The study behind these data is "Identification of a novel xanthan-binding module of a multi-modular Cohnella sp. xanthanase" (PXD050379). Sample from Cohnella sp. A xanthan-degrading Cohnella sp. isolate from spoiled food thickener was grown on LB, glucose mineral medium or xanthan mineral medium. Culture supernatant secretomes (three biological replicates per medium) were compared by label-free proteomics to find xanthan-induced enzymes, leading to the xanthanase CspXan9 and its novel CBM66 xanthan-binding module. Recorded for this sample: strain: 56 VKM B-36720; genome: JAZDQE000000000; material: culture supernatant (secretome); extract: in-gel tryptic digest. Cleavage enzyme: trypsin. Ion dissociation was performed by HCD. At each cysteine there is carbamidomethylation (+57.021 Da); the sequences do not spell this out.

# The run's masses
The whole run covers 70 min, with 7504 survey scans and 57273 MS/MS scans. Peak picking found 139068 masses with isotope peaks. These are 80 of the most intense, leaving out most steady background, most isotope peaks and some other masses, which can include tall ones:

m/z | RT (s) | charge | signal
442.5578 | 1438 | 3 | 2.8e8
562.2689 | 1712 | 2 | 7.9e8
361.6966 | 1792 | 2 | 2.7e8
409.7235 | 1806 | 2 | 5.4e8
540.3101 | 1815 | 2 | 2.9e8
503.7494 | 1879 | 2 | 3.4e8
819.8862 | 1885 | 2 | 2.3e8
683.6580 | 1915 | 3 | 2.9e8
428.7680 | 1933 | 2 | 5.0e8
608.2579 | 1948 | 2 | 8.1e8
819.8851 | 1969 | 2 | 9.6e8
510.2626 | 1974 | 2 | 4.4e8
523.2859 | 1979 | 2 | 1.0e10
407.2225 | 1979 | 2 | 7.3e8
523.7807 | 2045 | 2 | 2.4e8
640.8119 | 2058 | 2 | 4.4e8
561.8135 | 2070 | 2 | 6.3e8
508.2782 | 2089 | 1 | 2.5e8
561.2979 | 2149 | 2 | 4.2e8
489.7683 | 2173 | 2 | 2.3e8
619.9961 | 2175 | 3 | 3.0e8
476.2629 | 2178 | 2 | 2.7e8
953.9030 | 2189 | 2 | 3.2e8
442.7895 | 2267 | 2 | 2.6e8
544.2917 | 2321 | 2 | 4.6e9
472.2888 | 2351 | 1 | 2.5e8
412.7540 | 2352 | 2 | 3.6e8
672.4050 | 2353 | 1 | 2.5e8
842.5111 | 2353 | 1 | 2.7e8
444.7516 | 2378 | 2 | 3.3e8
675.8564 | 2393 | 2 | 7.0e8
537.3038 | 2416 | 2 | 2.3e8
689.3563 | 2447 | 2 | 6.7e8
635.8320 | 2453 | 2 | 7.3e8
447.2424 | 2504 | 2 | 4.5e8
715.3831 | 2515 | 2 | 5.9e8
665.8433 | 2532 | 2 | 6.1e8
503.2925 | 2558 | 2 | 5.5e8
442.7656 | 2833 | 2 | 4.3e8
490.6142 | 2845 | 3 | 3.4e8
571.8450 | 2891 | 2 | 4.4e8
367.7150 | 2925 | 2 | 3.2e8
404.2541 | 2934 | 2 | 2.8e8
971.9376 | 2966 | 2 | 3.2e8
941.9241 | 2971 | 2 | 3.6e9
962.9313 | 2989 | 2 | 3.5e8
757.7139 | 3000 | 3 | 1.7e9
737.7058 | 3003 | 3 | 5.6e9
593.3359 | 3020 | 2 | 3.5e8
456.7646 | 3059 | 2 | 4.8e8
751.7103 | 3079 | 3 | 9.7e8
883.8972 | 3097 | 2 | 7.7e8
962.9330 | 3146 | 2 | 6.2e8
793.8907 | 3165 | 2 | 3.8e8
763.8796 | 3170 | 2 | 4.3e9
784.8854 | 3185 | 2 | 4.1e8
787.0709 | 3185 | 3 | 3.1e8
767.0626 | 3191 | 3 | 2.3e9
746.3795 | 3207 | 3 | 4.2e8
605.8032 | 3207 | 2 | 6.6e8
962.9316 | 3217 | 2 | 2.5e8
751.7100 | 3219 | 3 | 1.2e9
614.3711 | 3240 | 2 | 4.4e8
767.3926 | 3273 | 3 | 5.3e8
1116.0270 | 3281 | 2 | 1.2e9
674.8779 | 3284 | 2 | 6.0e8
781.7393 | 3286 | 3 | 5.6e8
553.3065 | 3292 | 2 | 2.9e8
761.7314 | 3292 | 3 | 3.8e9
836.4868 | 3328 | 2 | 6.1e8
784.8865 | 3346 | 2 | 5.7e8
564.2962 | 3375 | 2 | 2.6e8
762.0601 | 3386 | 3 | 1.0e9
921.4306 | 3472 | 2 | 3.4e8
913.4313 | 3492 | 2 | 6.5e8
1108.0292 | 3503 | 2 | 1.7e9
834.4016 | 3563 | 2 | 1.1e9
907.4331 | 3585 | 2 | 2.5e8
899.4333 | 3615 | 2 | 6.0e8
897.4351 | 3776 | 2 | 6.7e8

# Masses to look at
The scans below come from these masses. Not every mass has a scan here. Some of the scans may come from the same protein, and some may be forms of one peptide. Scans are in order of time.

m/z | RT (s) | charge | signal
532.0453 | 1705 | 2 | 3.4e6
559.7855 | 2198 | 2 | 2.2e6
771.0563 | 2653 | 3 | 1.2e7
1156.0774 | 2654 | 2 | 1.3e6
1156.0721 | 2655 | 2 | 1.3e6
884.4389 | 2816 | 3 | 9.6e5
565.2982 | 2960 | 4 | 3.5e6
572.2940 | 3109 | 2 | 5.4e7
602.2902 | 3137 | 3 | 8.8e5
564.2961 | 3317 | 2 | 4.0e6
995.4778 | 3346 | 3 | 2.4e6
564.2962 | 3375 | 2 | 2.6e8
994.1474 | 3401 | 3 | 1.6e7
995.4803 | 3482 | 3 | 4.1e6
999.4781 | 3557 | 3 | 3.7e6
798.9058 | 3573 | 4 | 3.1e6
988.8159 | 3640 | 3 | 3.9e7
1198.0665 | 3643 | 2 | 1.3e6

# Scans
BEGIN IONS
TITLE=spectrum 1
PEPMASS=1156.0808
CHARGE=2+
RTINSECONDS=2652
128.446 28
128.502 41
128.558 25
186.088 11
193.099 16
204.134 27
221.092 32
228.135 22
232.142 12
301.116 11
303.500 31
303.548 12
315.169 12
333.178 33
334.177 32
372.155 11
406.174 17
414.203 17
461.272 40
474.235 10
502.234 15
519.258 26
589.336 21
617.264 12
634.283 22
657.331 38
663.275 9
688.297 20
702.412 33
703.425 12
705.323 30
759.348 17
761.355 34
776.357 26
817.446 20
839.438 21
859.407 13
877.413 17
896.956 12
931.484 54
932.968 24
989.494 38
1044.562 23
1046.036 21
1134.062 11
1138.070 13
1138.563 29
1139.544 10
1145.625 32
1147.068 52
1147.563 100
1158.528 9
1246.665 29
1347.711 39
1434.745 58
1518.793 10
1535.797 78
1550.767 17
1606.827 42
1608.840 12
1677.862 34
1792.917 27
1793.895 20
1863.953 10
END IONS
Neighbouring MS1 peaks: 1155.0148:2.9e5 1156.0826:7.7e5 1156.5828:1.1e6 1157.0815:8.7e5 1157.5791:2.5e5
Fragment matches: no assignments
Best candidate: none found

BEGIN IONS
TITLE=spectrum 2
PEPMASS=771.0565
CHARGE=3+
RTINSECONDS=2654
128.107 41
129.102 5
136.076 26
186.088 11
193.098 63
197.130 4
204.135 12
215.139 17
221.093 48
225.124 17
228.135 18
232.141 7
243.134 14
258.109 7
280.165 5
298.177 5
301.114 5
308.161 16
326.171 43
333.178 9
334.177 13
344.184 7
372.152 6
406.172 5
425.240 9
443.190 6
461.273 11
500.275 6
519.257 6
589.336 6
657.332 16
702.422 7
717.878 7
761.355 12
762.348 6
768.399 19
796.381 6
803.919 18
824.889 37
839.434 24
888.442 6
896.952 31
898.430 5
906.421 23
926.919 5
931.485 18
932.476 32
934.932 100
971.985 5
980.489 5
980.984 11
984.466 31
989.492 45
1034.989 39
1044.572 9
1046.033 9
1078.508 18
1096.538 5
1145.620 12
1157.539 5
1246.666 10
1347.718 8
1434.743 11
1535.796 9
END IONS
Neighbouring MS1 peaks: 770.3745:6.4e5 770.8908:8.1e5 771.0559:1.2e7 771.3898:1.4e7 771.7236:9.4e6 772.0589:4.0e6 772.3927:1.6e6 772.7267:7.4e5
Fragment matches: no assignments
Best candidate: no reliable match

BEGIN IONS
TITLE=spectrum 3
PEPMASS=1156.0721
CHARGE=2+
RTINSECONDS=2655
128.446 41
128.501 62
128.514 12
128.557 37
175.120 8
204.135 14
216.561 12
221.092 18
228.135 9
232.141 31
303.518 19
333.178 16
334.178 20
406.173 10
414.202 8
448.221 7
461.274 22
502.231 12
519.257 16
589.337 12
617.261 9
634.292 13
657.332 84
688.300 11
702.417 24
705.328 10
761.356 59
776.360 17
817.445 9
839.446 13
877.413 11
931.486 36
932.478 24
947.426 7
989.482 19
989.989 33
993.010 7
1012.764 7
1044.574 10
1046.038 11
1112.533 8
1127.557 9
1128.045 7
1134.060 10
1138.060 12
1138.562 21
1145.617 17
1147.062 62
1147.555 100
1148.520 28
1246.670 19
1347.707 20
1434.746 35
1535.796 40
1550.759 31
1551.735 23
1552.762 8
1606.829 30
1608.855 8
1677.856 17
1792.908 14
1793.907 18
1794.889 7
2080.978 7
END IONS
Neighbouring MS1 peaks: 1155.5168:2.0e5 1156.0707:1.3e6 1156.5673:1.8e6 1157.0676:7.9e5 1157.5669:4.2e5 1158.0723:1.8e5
Fragment matches: no assignments
Best candidate: unidentified

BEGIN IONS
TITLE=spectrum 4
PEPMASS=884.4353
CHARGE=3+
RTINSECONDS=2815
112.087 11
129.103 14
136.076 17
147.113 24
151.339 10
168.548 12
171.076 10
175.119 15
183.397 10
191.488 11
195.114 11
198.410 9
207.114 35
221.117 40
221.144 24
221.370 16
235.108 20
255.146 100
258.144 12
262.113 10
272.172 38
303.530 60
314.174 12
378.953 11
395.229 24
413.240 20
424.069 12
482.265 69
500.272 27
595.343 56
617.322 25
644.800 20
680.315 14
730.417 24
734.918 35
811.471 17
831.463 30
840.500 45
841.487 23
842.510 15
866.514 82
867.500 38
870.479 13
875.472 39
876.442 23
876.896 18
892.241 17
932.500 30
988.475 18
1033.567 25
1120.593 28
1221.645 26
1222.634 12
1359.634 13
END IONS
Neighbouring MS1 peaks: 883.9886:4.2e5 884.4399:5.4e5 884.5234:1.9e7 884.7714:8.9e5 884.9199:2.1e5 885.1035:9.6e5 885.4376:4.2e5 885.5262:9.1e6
Fragment matches: no assignments
Best candidate: unidentified

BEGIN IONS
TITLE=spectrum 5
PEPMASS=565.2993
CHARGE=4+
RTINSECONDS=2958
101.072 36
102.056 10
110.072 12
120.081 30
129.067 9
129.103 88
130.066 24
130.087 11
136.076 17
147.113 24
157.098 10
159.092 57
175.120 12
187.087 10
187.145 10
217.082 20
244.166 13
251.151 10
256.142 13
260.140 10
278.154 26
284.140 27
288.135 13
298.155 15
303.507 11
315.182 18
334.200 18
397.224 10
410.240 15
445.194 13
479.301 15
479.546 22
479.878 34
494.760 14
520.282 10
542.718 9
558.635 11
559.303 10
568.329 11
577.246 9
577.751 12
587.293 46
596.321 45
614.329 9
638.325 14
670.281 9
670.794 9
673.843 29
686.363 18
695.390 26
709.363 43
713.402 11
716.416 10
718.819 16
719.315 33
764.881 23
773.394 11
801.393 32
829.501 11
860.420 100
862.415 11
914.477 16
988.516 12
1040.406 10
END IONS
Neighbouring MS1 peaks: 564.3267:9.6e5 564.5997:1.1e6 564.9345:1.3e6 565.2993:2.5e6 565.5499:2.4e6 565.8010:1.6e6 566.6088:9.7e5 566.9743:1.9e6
Fragment matches: {"y8": 860.420, "y1-H2O": 129.103, "imm(W)": 159.092, "b5-H2O": 596.321, "y13++": 709.363, "imm(Q)": 101.072, "y12++": 673.843, "b6-H2O": 695.390, "y2": 278.154, "y1": 147.113, "y14-NH3++": 764.881, "b4-H2O": 410.240, "y9++": 494.760, "y11++": 638.325, "y9": 988.516, "y14++": 773.394, "y1-NH3": 130.087, "b6": 713.402, "a1": 102.056, "y4": 520.282, "b5": 614.329}
Best candidate: EGKIWVQAATWKPGADIEMK
Conf.: very strong, 99%

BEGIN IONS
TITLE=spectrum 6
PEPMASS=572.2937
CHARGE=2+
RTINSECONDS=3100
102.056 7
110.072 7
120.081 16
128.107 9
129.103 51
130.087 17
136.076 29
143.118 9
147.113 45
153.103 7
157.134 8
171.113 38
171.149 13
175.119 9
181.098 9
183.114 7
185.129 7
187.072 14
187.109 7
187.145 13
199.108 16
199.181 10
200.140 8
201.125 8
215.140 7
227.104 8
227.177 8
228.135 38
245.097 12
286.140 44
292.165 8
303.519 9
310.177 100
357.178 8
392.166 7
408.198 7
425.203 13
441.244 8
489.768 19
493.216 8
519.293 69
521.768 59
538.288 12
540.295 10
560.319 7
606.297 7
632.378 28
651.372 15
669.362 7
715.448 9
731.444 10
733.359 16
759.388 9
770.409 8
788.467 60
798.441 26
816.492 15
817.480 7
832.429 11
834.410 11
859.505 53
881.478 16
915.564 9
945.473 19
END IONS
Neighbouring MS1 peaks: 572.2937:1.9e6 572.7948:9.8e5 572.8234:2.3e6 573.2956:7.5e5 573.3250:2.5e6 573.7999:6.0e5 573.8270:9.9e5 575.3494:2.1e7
Fragment matches: {"y2": 310.177, "y8++": 521.768, "y1-H2O": 129.103, "y1": 147.113, "a2": 171.113, "imm(Y)": 136.076, "y6": 798.441, "y8-CH4SO++": 489.768, "y7": 945.473, "y1-NH3": 130.087, "imm(F)": 120.081, "b2": 199.108, "y7-CH4SO": 881.478, "internal PM[Oxidation]FLLD": 733.359, "y5": 651.372, "y3": 425.203, "y4": 538.288, "b7": 834.410, "precursor-CH4SO++": 540.295, "b2-H2O": 181.098, "y2-H2O": 292.165, "b4": 493.216, "b7-CH4SO": 770.409, "internal PM[Oxidation]F": 392.166, "internal M[Oxidation]FL": 408.198, "b5": 606.297}
Best candidate: TPM[Oxidation]FLLDYK
Conf.: very strong, 99%

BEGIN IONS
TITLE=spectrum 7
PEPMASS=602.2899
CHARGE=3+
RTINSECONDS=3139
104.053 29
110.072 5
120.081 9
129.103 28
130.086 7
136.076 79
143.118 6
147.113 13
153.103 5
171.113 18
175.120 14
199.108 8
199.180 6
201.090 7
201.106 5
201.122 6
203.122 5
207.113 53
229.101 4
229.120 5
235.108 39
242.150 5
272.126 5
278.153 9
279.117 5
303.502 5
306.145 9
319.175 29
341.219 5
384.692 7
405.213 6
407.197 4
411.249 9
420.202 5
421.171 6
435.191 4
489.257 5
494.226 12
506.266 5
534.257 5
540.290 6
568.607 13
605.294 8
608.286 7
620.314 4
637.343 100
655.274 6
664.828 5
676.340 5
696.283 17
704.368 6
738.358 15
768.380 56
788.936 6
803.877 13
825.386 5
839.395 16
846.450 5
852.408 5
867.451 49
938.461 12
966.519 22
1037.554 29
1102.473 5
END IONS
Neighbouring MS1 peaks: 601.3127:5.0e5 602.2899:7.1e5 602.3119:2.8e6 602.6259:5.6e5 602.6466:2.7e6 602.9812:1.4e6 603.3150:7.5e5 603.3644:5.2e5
Relative to scan 6, this peptide measures about 661.28 Da heavier. Shared peaks include that scan's b2 and y1. Moved by the same mass, divided by the ion's charge: scan 6's y8++ to 852.408 (y14++ here).
Fragment matches: {"imm(Y)": 136.076, "imm(M)": 104.053, "y1-H2O": 129.103, "a2": 171.113, "y6": 696.283, "y12++": 738.358, "y14+++": 568.607, "y1": 147.113, "y13++": 803.877, "y8++": 494.226, "imm(F)": 120.081, "y2": 278.153, "b2": 199.108, "y10++": 608.286, "y1-NH3": 130.086, "y11++": 664.828, "y9": 1102.473, "y14++": 852.408, "internal PMFL": 489.257, "y3": 407.197}
Best candidate: TPMFLLDYKSSDEMK
Conf.: very strong, 99%

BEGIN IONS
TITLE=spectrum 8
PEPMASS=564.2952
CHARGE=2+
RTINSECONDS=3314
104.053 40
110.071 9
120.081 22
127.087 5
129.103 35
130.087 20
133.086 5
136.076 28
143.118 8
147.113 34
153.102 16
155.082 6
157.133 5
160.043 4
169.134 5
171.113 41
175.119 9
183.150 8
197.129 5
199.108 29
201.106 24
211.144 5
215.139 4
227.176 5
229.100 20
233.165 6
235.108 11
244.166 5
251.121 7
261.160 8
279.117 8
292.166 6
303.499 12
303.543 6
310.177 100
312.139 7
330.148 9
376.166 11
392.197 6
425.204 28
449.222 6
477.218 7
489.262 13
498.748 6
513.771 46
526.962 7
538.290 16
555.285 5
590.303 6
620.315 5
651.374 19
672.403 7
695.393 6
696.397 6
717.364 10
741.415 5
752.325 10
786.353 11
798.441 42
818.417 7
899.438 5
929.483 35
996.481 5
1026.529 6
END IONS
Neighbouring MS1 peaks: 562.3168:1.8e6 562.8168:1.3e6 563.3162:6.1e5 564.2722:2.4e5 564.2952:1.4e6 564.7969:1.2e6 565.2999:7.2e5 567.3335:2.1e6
Relative to scan 6, the neutral mass is about 16.00 Da lighter. Recurring here: that scan's b2, y1, y2, y3, y4, y5 and y6. Moved by the same mass, divided by the ion's charge: that scan's b4 to 477.218, b5 to 590.303, b7 to 818.417, y7 to 929.483, y8++ to 513.771.
Fragment matches: {"y2": 310.177, "y8++": 513.771, "y6": 798.441, "a2": 171.113, "imm(M)": 104.053, "y7": 929.483, "y1-H2O": 129.103, "y1": 147.113, "b2": 199.108, "imm(Y)": 136.076, "y3": 425.204, "internal PM-CO": 201.106, "imm(F)": 120.081, "y1-NH3": 130.087, "internal PM": 229.100, "y5": 651.374, "y4": 538.290, "internal PMFLLD": 717.364, "b3": 330.148, "internal MF": 279.117, "internal FL": 261.160, "b4": 477.218, "internal MF-CO": 251.121, "b7": 818.417, "b3-H2O": 312.139, "y2-H2O": 292.166, "b5": 590.303, "internal FL-CO": 233.165, "a4": 449.222, "y8": 1026.529, "internal LL": 227.176, "precursor-H2O++": 555.285}
Best candidate: TPMFLLDYK
Conf.: very strong, 99%

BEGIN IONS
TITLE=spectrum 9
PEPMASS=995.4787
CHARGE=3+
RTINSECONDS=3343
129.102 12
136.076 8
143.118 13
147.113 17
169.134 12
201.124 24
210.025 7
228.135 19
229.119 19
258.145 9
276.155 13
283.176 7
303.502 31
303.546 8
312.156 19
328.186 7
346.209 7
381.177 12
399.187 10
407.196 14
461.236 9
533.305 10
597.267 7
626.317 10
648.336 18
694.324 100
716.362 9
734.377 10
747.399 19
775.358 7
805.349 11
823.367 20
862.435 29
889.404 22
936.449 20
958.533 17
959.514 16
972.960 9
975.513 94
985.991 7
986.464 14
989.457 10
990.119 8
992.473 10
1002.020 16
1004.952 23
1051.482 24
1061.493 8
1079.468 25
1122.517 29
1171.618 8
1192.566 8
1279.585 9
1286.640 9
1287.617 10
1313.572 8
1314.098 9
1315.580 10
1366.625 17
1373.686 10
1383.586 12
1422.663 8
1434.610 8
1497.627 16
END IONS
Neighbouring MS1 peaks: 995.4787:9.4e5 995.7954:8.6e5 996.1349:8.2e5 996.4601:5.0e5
Fragment matches: {"y5": 694.324, "b8": 975.513, "b7": 862.435, "y9": 1122.517, "y8": 1051.482, "a2": 201.124, "y6": 823.367, "y7": 936.449, "internal IN": 228.135, "b2": 229.119, "y1": 147.113, "y3": 407.196, "y2": 276.155, "y1-H2O": 129.102, "y6-H2O": 805.349, "b6": 734.377, "internal KYQI": 533.305, "y2-H2O": 258.145, "b6-H2O": 716.362, "imm(Y)": 136.076, "b3": 328.186, "y4": 597.267}
Best candidate: DIVDKYQIPIDSINTM[Oxidation]ADLEPW[Trp->Kynurenin]MEK
Conf.: strong, 85%

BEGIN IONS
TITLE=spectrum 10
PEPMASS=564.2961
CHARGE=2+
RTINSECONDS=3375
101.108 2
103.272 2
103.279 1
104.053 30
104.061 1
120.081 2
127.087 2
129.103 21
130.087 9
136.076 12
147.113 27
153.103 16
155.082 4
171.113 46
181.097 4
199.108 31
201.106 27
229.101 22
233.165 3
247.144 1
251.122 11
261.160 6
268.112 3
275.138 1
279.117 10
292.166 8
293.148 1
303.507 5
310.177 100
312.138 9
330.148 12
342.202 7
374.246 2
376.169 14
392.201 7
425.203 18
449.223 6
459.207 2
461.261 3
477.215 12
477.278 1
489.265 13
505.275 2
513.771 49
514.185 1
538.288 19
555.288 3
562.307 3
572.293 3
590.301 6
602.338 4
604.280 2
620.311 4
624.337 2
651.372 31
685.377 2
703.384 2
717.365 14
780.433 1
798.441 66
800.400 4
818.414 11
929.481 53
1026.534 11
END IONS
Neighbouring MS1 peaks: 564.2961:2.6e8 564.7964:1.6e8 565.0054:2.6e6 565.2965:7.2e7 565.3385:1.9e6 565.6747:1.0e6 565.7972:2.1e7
Same precursor as scan 8. The peaks in common include that scan's y2, y3, y4, y5, y6, y7, y8 and y8++.
Fragment matches: {"y2": 310.177, "y6": 798.441, "y7": 929.481, "y8++": 513.771, "a2": 171.113, "y5": 651.372, "b2": 199.108, "imm(M)": 104.053, "y1": 147.113, "internal PM-CO": 201.106, "internal PM": 229.101, "y1-H2O": 129.103, "y4": 538.288, "y3": 425.203, "internal PMFLLD": 717.365, "internal PMF": 376.169, "b3": 330.148, "imm(Y)": 136.076, "b4": 477.215, "y8": 1026.534, "b7": 818.414, "internal MF-CO": 251.122, "internal MF": 279.117, "y1-NH3": 130.087, "b3-H2O": 312.138, "y2-H2O": 292.166, "internal LLD": 342.202, "internal MFL": 392.201, "b5": 590.301, "a4": 449.223, "internal FL": 261.160, "b7-H2O": 800.400, "b2-H2O": 181.097, "internal PMFLL": 602.338, "b5-H2O": 572.293, "internal FL-CO": 233.165, "precursor-H2O++": 555.288, "a5": 562.307, "b6": 703.384, "b6-H2O": 685.377, "b4-H2O": 459.207, "imm(F)": 120.081, "internal FLL": 374.246, "imm(K)": 101.108, "y6-H2O": 780.433, "y2-NH3": 293.148}
Best candidate: TPMFLLDYK
Conf.: very strong, 99%

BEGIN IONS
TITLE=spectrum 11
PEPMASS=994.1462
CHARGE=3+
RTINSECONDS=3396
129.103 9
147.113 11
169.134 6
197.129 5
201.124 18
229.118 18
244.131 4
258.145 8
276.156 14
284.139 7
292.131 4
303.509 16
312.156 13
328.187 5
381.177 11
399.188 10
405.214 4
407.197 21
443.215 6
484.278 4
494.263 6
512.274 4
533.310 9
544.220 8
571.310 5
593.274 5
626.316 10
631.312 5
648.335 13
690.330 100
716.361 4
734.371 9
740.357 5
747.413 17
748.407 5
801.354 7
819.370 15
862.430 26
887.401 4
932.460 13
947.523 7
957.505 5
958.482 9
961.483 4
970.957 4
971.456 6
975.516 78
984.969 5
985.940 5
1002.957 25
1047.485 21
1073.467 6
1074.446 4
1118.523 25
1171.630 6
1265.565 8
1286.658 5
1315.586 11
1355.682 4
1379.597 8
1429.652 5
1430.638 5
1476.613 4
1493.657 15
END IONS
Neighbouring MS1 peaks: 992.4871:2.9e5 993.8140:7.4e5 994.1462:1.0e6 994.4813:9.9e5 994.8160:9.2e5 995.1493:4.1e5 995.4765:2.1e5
Compared with scan 9, this peptide measures about 4.00 Da lighter. The peaks in common include scan 9's b2, b3, b6, b7, b8, y1, y2 and y3. Moved by the same mass: that scan's y4 to 593.274, y5 to 690.330, y6 to 819.370, y7 to 932.460, y8 to 1047.485.
Fragment matches: {"y5": 690.330, "b8": 975.516, "b7": 862.430, "y9": 1118.523, "y3": 407.197, "y8": 1047.485, "b2": 229.118, "a2": 201.124, "y6": 819.370, "y2": 276.156, "y7": 932.460, "y1": 147.113, "y1-H2O": 129.103, "b8-NH3": 958.482, "b6": 734.371, "internal KYQI": 533.310, "y2-H2O": 258.145, "y10": 1265.565, "internal EPWM": 544.220, "internal PW": 284.139, "y6-H2O": 801.354, "a8": 947.523, "b4": 443.215, "b5": 571.310, "b8-H2O": 957.505, "y4": 593.274, "b3": 328.187, "internal DK": 244.131, "internal YQ": 292.131, "b6-H2O": 716.361, "internal YQI": 405.214}
Best candidate: DIVDKYQIPIDSINTM[Oxidation]ADLEPWMEK
Conf.: strong, 90%

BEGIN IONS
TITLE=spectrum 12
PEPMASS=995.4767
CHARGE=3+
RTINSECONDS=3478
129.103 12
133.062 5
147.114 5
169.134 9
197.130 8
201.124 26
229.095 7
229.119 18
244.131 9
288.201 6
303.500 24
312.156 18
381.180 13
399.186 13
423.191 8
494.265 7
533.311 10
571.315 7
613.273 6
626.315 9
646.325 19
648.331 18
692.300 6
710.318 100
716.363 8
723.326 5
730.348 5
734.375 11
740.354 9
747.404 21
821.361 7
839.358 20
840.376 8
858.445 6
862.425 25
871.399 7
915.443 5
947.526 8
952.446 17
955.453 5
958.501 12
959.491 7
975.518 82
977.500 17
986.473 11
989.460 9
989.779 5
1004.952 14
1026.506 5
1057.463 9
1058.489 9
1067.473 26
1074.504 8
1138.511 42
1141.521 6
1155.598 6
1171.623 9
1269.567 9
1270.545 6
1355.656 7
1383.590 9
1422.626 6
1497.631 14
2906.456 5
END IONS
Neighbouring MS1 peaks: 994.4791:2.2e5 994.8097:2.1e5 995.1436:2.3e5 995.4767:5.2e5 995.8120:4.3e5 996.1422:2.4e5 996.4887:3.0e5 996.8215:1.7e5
Same precursor as scan 9, but 2 min later. A modification may sit on another residue here, which would move the fragments between the two sites. Shared peaks include that scan's b2, b6, b7, b8 and y1.
Fragment matches: {"y5": 710.318, "b8": 975.518, "y9": 1138.511, "y8": 1067.473, "a2": 201.124, "b7": 862.425, "y6": 839.358, "y5-CH4SO": 646.325, "b2": 229.119, "y7": 952.446, "y1-H2O": 129.103, "b8-NH3": 958.501, "b6": 734.375, "internal KYQI": 533.311, "precursor-H2O+++": 989.460, "y10": 1269.567, "internal DK": 244.131, "b6-H2O": 716.363, "a8": 947.526, "y3": 423.191, "b5": 571.315, "y6-H2O": 821.361, "b17++": 959.491, "y5-H2O": 692.300, "b15++": 858.445, "y4": 613.273, "y1": 147.114, "b16-NH3++": 915.443}
Best candidate: DIVDKYQIPIDSINTMADLEPW[Trp->Kynurenin]M[Oxidation]EK
Conf.: strong, 90%

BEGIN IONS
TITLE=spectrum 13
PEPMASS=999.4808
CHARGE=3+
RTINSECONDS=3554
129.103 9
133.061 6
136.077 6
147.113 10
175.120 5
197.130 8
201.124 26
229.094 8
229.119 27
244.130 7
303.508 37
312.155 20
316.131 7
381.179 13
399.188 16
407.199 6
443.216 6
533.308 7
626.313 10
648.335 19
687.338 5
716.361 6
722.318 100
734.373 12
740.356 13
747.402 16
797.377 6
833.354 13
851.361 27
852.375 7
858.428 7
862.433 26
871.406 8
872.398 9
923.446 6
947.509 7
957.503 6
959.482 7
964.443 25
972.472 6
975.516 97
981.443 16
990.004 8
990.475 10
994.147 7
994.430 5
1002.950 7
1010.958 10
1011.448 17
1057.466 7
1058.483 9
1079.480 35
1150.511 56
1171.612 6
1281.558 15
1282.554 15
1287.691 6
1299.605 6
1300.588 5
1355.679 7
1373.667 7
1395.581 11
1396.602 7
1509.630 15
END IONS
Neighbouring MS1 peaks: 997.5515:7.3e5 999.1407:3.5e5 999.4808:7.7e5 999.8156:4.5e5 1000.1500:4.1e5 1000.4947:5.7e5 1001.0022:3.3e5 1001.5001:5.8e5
Compared with scan 11, the neutral mass is about 16.00 Da heavier. The peaks in common include scan 11's b2, b4, b6, b7, b8, y1 and y3. Moved by the same mass: that scan's y10 to 1281.558.
Fragment matches: {"y5": 722.318, "b8": 975.516, "y9": 1150.511, "y8": 1079.480, "y6": 851.361, "b2": 229.119, "b7": 862.433, "a2": 201.124, "y7": 964.443, "y17++": 1011.448, "y10 M+1": 1282.554, "y10": 1281.558, "y6-H2O": 833.354, "b6": 734.373, "y1": 147.113, "y1-H2O": 129.103, "internal DK": 244.130, "y17-NH3++": 1002.950, "internal KYQI": 533.308, "internal PW[Dioxidation]": 316.131, "b17++": 959.482, "y3": 407.199, "b4": 443.216, "b8-H2O": 957.503, "b6-H2O": 716.361, "imm(Y)": 136.077, "y23+++": 923.446}
Best candidate: DIVDKYQIPIDSINTMADLEPW[Dioxidation]MEK
Conf.: strong, 85%

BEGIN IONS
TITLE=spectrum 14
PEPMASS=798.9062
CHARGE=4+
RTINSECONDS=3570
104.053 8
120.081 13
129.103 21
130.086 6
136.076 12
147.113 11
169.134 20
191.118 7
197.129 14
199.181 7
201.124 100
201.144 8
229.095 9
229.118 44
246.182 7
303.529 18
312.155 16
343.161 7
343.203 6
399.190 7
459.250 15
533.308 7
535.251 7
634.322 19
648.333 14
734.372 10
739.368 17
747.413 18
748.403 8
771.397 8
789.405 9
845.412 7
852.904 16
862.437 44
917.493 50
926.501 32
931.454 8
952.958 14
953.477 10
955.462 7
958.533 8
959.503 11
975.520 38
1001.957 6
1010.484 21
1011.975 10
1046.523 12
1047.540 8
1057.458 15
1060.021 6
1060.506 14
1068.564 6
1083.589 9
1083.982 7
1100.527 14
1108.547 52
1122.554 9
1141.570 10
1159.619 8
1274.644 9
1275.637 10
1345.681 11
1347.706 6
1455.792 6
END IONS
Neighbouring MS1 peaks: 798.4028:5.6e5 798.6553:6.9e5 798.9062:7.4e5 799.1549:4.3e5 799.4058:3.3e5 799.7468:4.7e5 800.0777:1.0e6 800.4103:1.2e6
Fragment matches: {"a2": 201.124, "y7": 917.493, "b7": 862.437, "b2": 229.118, "b8": 975.520, "y1-H2O": 129.103, "y7++": 459.250, "y19-H2O++": 1100.527, "imm(Y)": 136.076, "y8": 1046.523, "y1": 147.113, "y11": 1345.681, "b6": 734.372, "y10 M+1": 1275.637, "y10": 1274.644, "y9": 1159.619, "imm(M)": 104.053, "y2": 246.182, "b7-NH3": 845.412, "internal KYQI": 533.308, "internal DKYQ": 535.251, "y1-NH3": 130.086}
Best candidate: DIVDKYQIPIDSIN[Deamidated]TMADLEPWMEKVK
Conf.: weak, 45%
Lower-ranked matches: DIVDKYQIPIDSINTMADLEPWMEKVK picked at isotope +1 [weak, 45%]
Either deamidation, or the instrument picked a heavier isotope.

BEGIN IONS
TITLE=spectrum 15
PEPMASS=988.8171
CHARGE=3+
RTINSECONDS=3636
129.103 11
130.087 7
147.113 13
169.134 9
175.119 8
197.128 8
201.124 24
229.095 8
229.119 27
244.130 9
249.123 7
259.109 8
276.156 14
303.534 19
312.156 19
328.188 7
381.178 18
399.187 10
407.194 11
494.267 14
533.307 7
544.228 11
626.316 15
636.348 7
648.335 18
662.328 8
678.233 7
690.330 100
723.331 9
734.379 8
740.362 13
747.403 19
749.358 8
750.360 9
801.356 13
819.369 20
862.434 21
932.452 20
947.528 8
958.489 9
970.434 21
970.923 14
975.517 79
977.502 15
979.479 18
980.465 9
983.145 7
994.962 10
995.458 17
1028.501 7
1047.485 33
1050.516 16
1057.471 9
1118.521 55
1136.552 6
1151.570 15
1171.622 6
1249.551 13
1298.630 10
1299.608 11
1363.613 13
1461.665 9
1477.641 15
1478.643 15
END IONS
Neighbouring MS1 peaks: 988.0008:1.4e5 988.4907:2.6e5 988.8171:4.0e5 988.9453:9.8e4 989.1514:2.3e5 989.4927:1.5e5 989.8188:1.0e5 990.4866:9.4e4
Against scan 11, this peptide measures about 15.99 Da lighter. The peaks in common include that scan's y1, y2, y3, y5, y6, y7, y8 and y9.
Fragment matches: {"y5": 690.330, "b8": 975.517, "y9": 1118.521, "y8": 1047.485, "b2": 229.119, "a2": 201.124, "b7": 862.434, "y7": 932.452, "y6": 819.369, "y2": 276.156, "y6-H2O": 801.356, "y1": 147.113, "y3": 407.194, "internal EPWM": 544.228, "y1-H2O": 129.103, "internal DK": 244.130, "b8-NH3": 958.489, "a8": 947.528, "b6": 734.379, "precursor-NH3+++": 983.145, "b3": 328.188, "internal KYQI": 533.307, "y1-NH3": 130.087}
Best candidate: DIVDKYQIPIDSINTMADLEPWMEK
Conf.: very strong, 99%

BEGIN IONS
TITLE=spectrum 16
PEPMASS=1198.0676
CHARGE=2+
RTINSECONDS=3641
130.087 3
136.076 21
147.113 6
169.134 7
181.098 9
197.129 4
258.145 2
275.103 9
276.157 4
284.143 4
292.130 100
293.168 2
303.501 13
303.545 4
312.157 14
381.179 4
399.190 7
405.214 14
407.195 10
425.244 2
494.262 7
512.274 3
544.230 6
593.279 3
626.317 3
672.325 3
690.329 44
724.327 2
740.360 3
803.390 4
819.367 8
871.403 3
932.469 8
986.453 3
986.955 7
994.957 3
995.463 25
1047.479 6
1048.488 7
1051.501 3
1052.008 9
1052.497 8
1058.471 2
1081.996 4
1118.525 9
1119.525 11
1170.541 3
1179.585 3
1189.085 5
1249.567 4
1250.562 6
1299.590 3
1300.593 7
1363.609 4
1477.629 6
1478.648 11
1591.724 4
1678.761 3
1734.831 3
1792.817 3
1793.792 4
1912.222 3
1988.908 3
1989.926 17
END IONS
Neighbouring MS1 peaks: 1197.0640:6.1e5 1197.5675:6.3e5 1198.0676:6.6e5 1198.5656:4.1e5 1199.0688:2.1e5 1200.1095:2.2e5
Fragment matches: {"b2": 292.130, "y5": 690.329, "y17++": 995.463, "imm(Y)": 136.076, "y17": 1989.926, "b3": 405.214, "y9 M+1": 1119.525, "y3": 407.195, "y9": 1118.525, "y18++": 1052.008, "b2-NH3": 275.103, "y6": 819.367, "y7": 932.469, "y17-NH3++": 986.955, "y8 M+1": 1048.488, "y10 M+1": 1250.562, "y1": 147.113, "y8": 1047.479, "y2": 276.157, "y10": 1249.567, "y1-NH3": 130.087, "y17-H2O++": 986.453, "y5-H2O": 672.325, "y4": 593.279, "y2-H2O": 258.145, "y12-NH3++": 724.327}
Best candidate: YQIPIDSINTMADLEPWMEK picked at isotope +1
Conf.: strong, 90%

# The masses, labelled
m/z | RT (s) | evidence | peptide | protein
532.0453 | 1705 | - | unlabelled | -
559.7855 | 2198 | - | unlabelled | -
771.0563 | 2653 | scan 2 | unlabelled | -
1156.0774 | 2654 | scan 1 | unlabelled | -
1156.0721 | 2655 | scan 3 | unlabelled | -
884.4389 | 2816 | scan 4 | unlabelled | -
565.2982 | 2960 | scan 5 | EGKIWVQAATWKPGADIEMK | ABC transporter substrate-binding protein (A0ABT6TMN1)
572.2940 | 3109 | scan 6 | TPM[Oxidation]FLLDYK | ABC transporter substrate-binding protein (A0ABT6TMN1)
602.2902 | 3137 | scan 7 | TPMFLLDYKSSDEMK | ABC transporter substrate-binding protein (A0ABT6TMN1)
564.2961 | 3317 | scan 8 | TPMFLLDYK | ABC transporter substrate-binding protein (A0ABT6TMN1)
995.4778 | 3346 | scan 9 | DIVDKYQIPIDSINTM[Oxidation]ADLEPW[Trp->Kynurenin]MEK | ABC transporter substrate-binding protein (A0ABT6TMN1)
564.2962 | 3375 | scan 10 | TPMFLLDYK | ABC transporter substrate-binding protein (A0ABT6TMN1)
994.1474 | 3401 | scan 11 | DIVDKYQIPIDSINTM[Oxidation]ADLEPWMEK | ABC transporter substrate-binding protein (A0ABT6TMN1)
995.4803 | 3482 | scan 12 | DIVDKYQIPIDSINTMADLEPW[Trp->Kynurenin]M[Oxidation]EK | ABC transporter substrate-binding protein (A0ABT6TMN1)
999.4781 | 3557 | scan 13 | DIVDKYQIPIDSINTMADLEPW[Dioxidation]MEK | ABC transporter substrate-binding protein (A0ABT6TMN1)
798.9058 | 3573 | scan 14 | DIVDKYQIPIDSIN[Deamidated]TMADLEPWMEKVK (uncertain) | ABC transporter substrate-binding protein (A0ABT6TMN1)
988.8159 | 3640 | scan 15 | DIVDKYQIPIDSINTMADLEPWMEK | ABC transporter substrate-binding protein (A0ABT6TMN1)
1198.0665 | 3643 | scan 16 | YQIPIDSINTMADLEPWMEK picked at isotope +1 | ABC transporter substrate-binding protein (A0ABT6TMN1)

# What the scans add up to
- Scans 5, 6, 7, 8, 9, 10, 11, 12, 13, 14, 15 and 16: 6 peptides of ABC transporter substrate-binding protein (KB449_19570, A0ABT6TMN1, Cohnella hashimotonis). These scans cover residues 198-224, 265-279 and 325-344 of its 538 residues.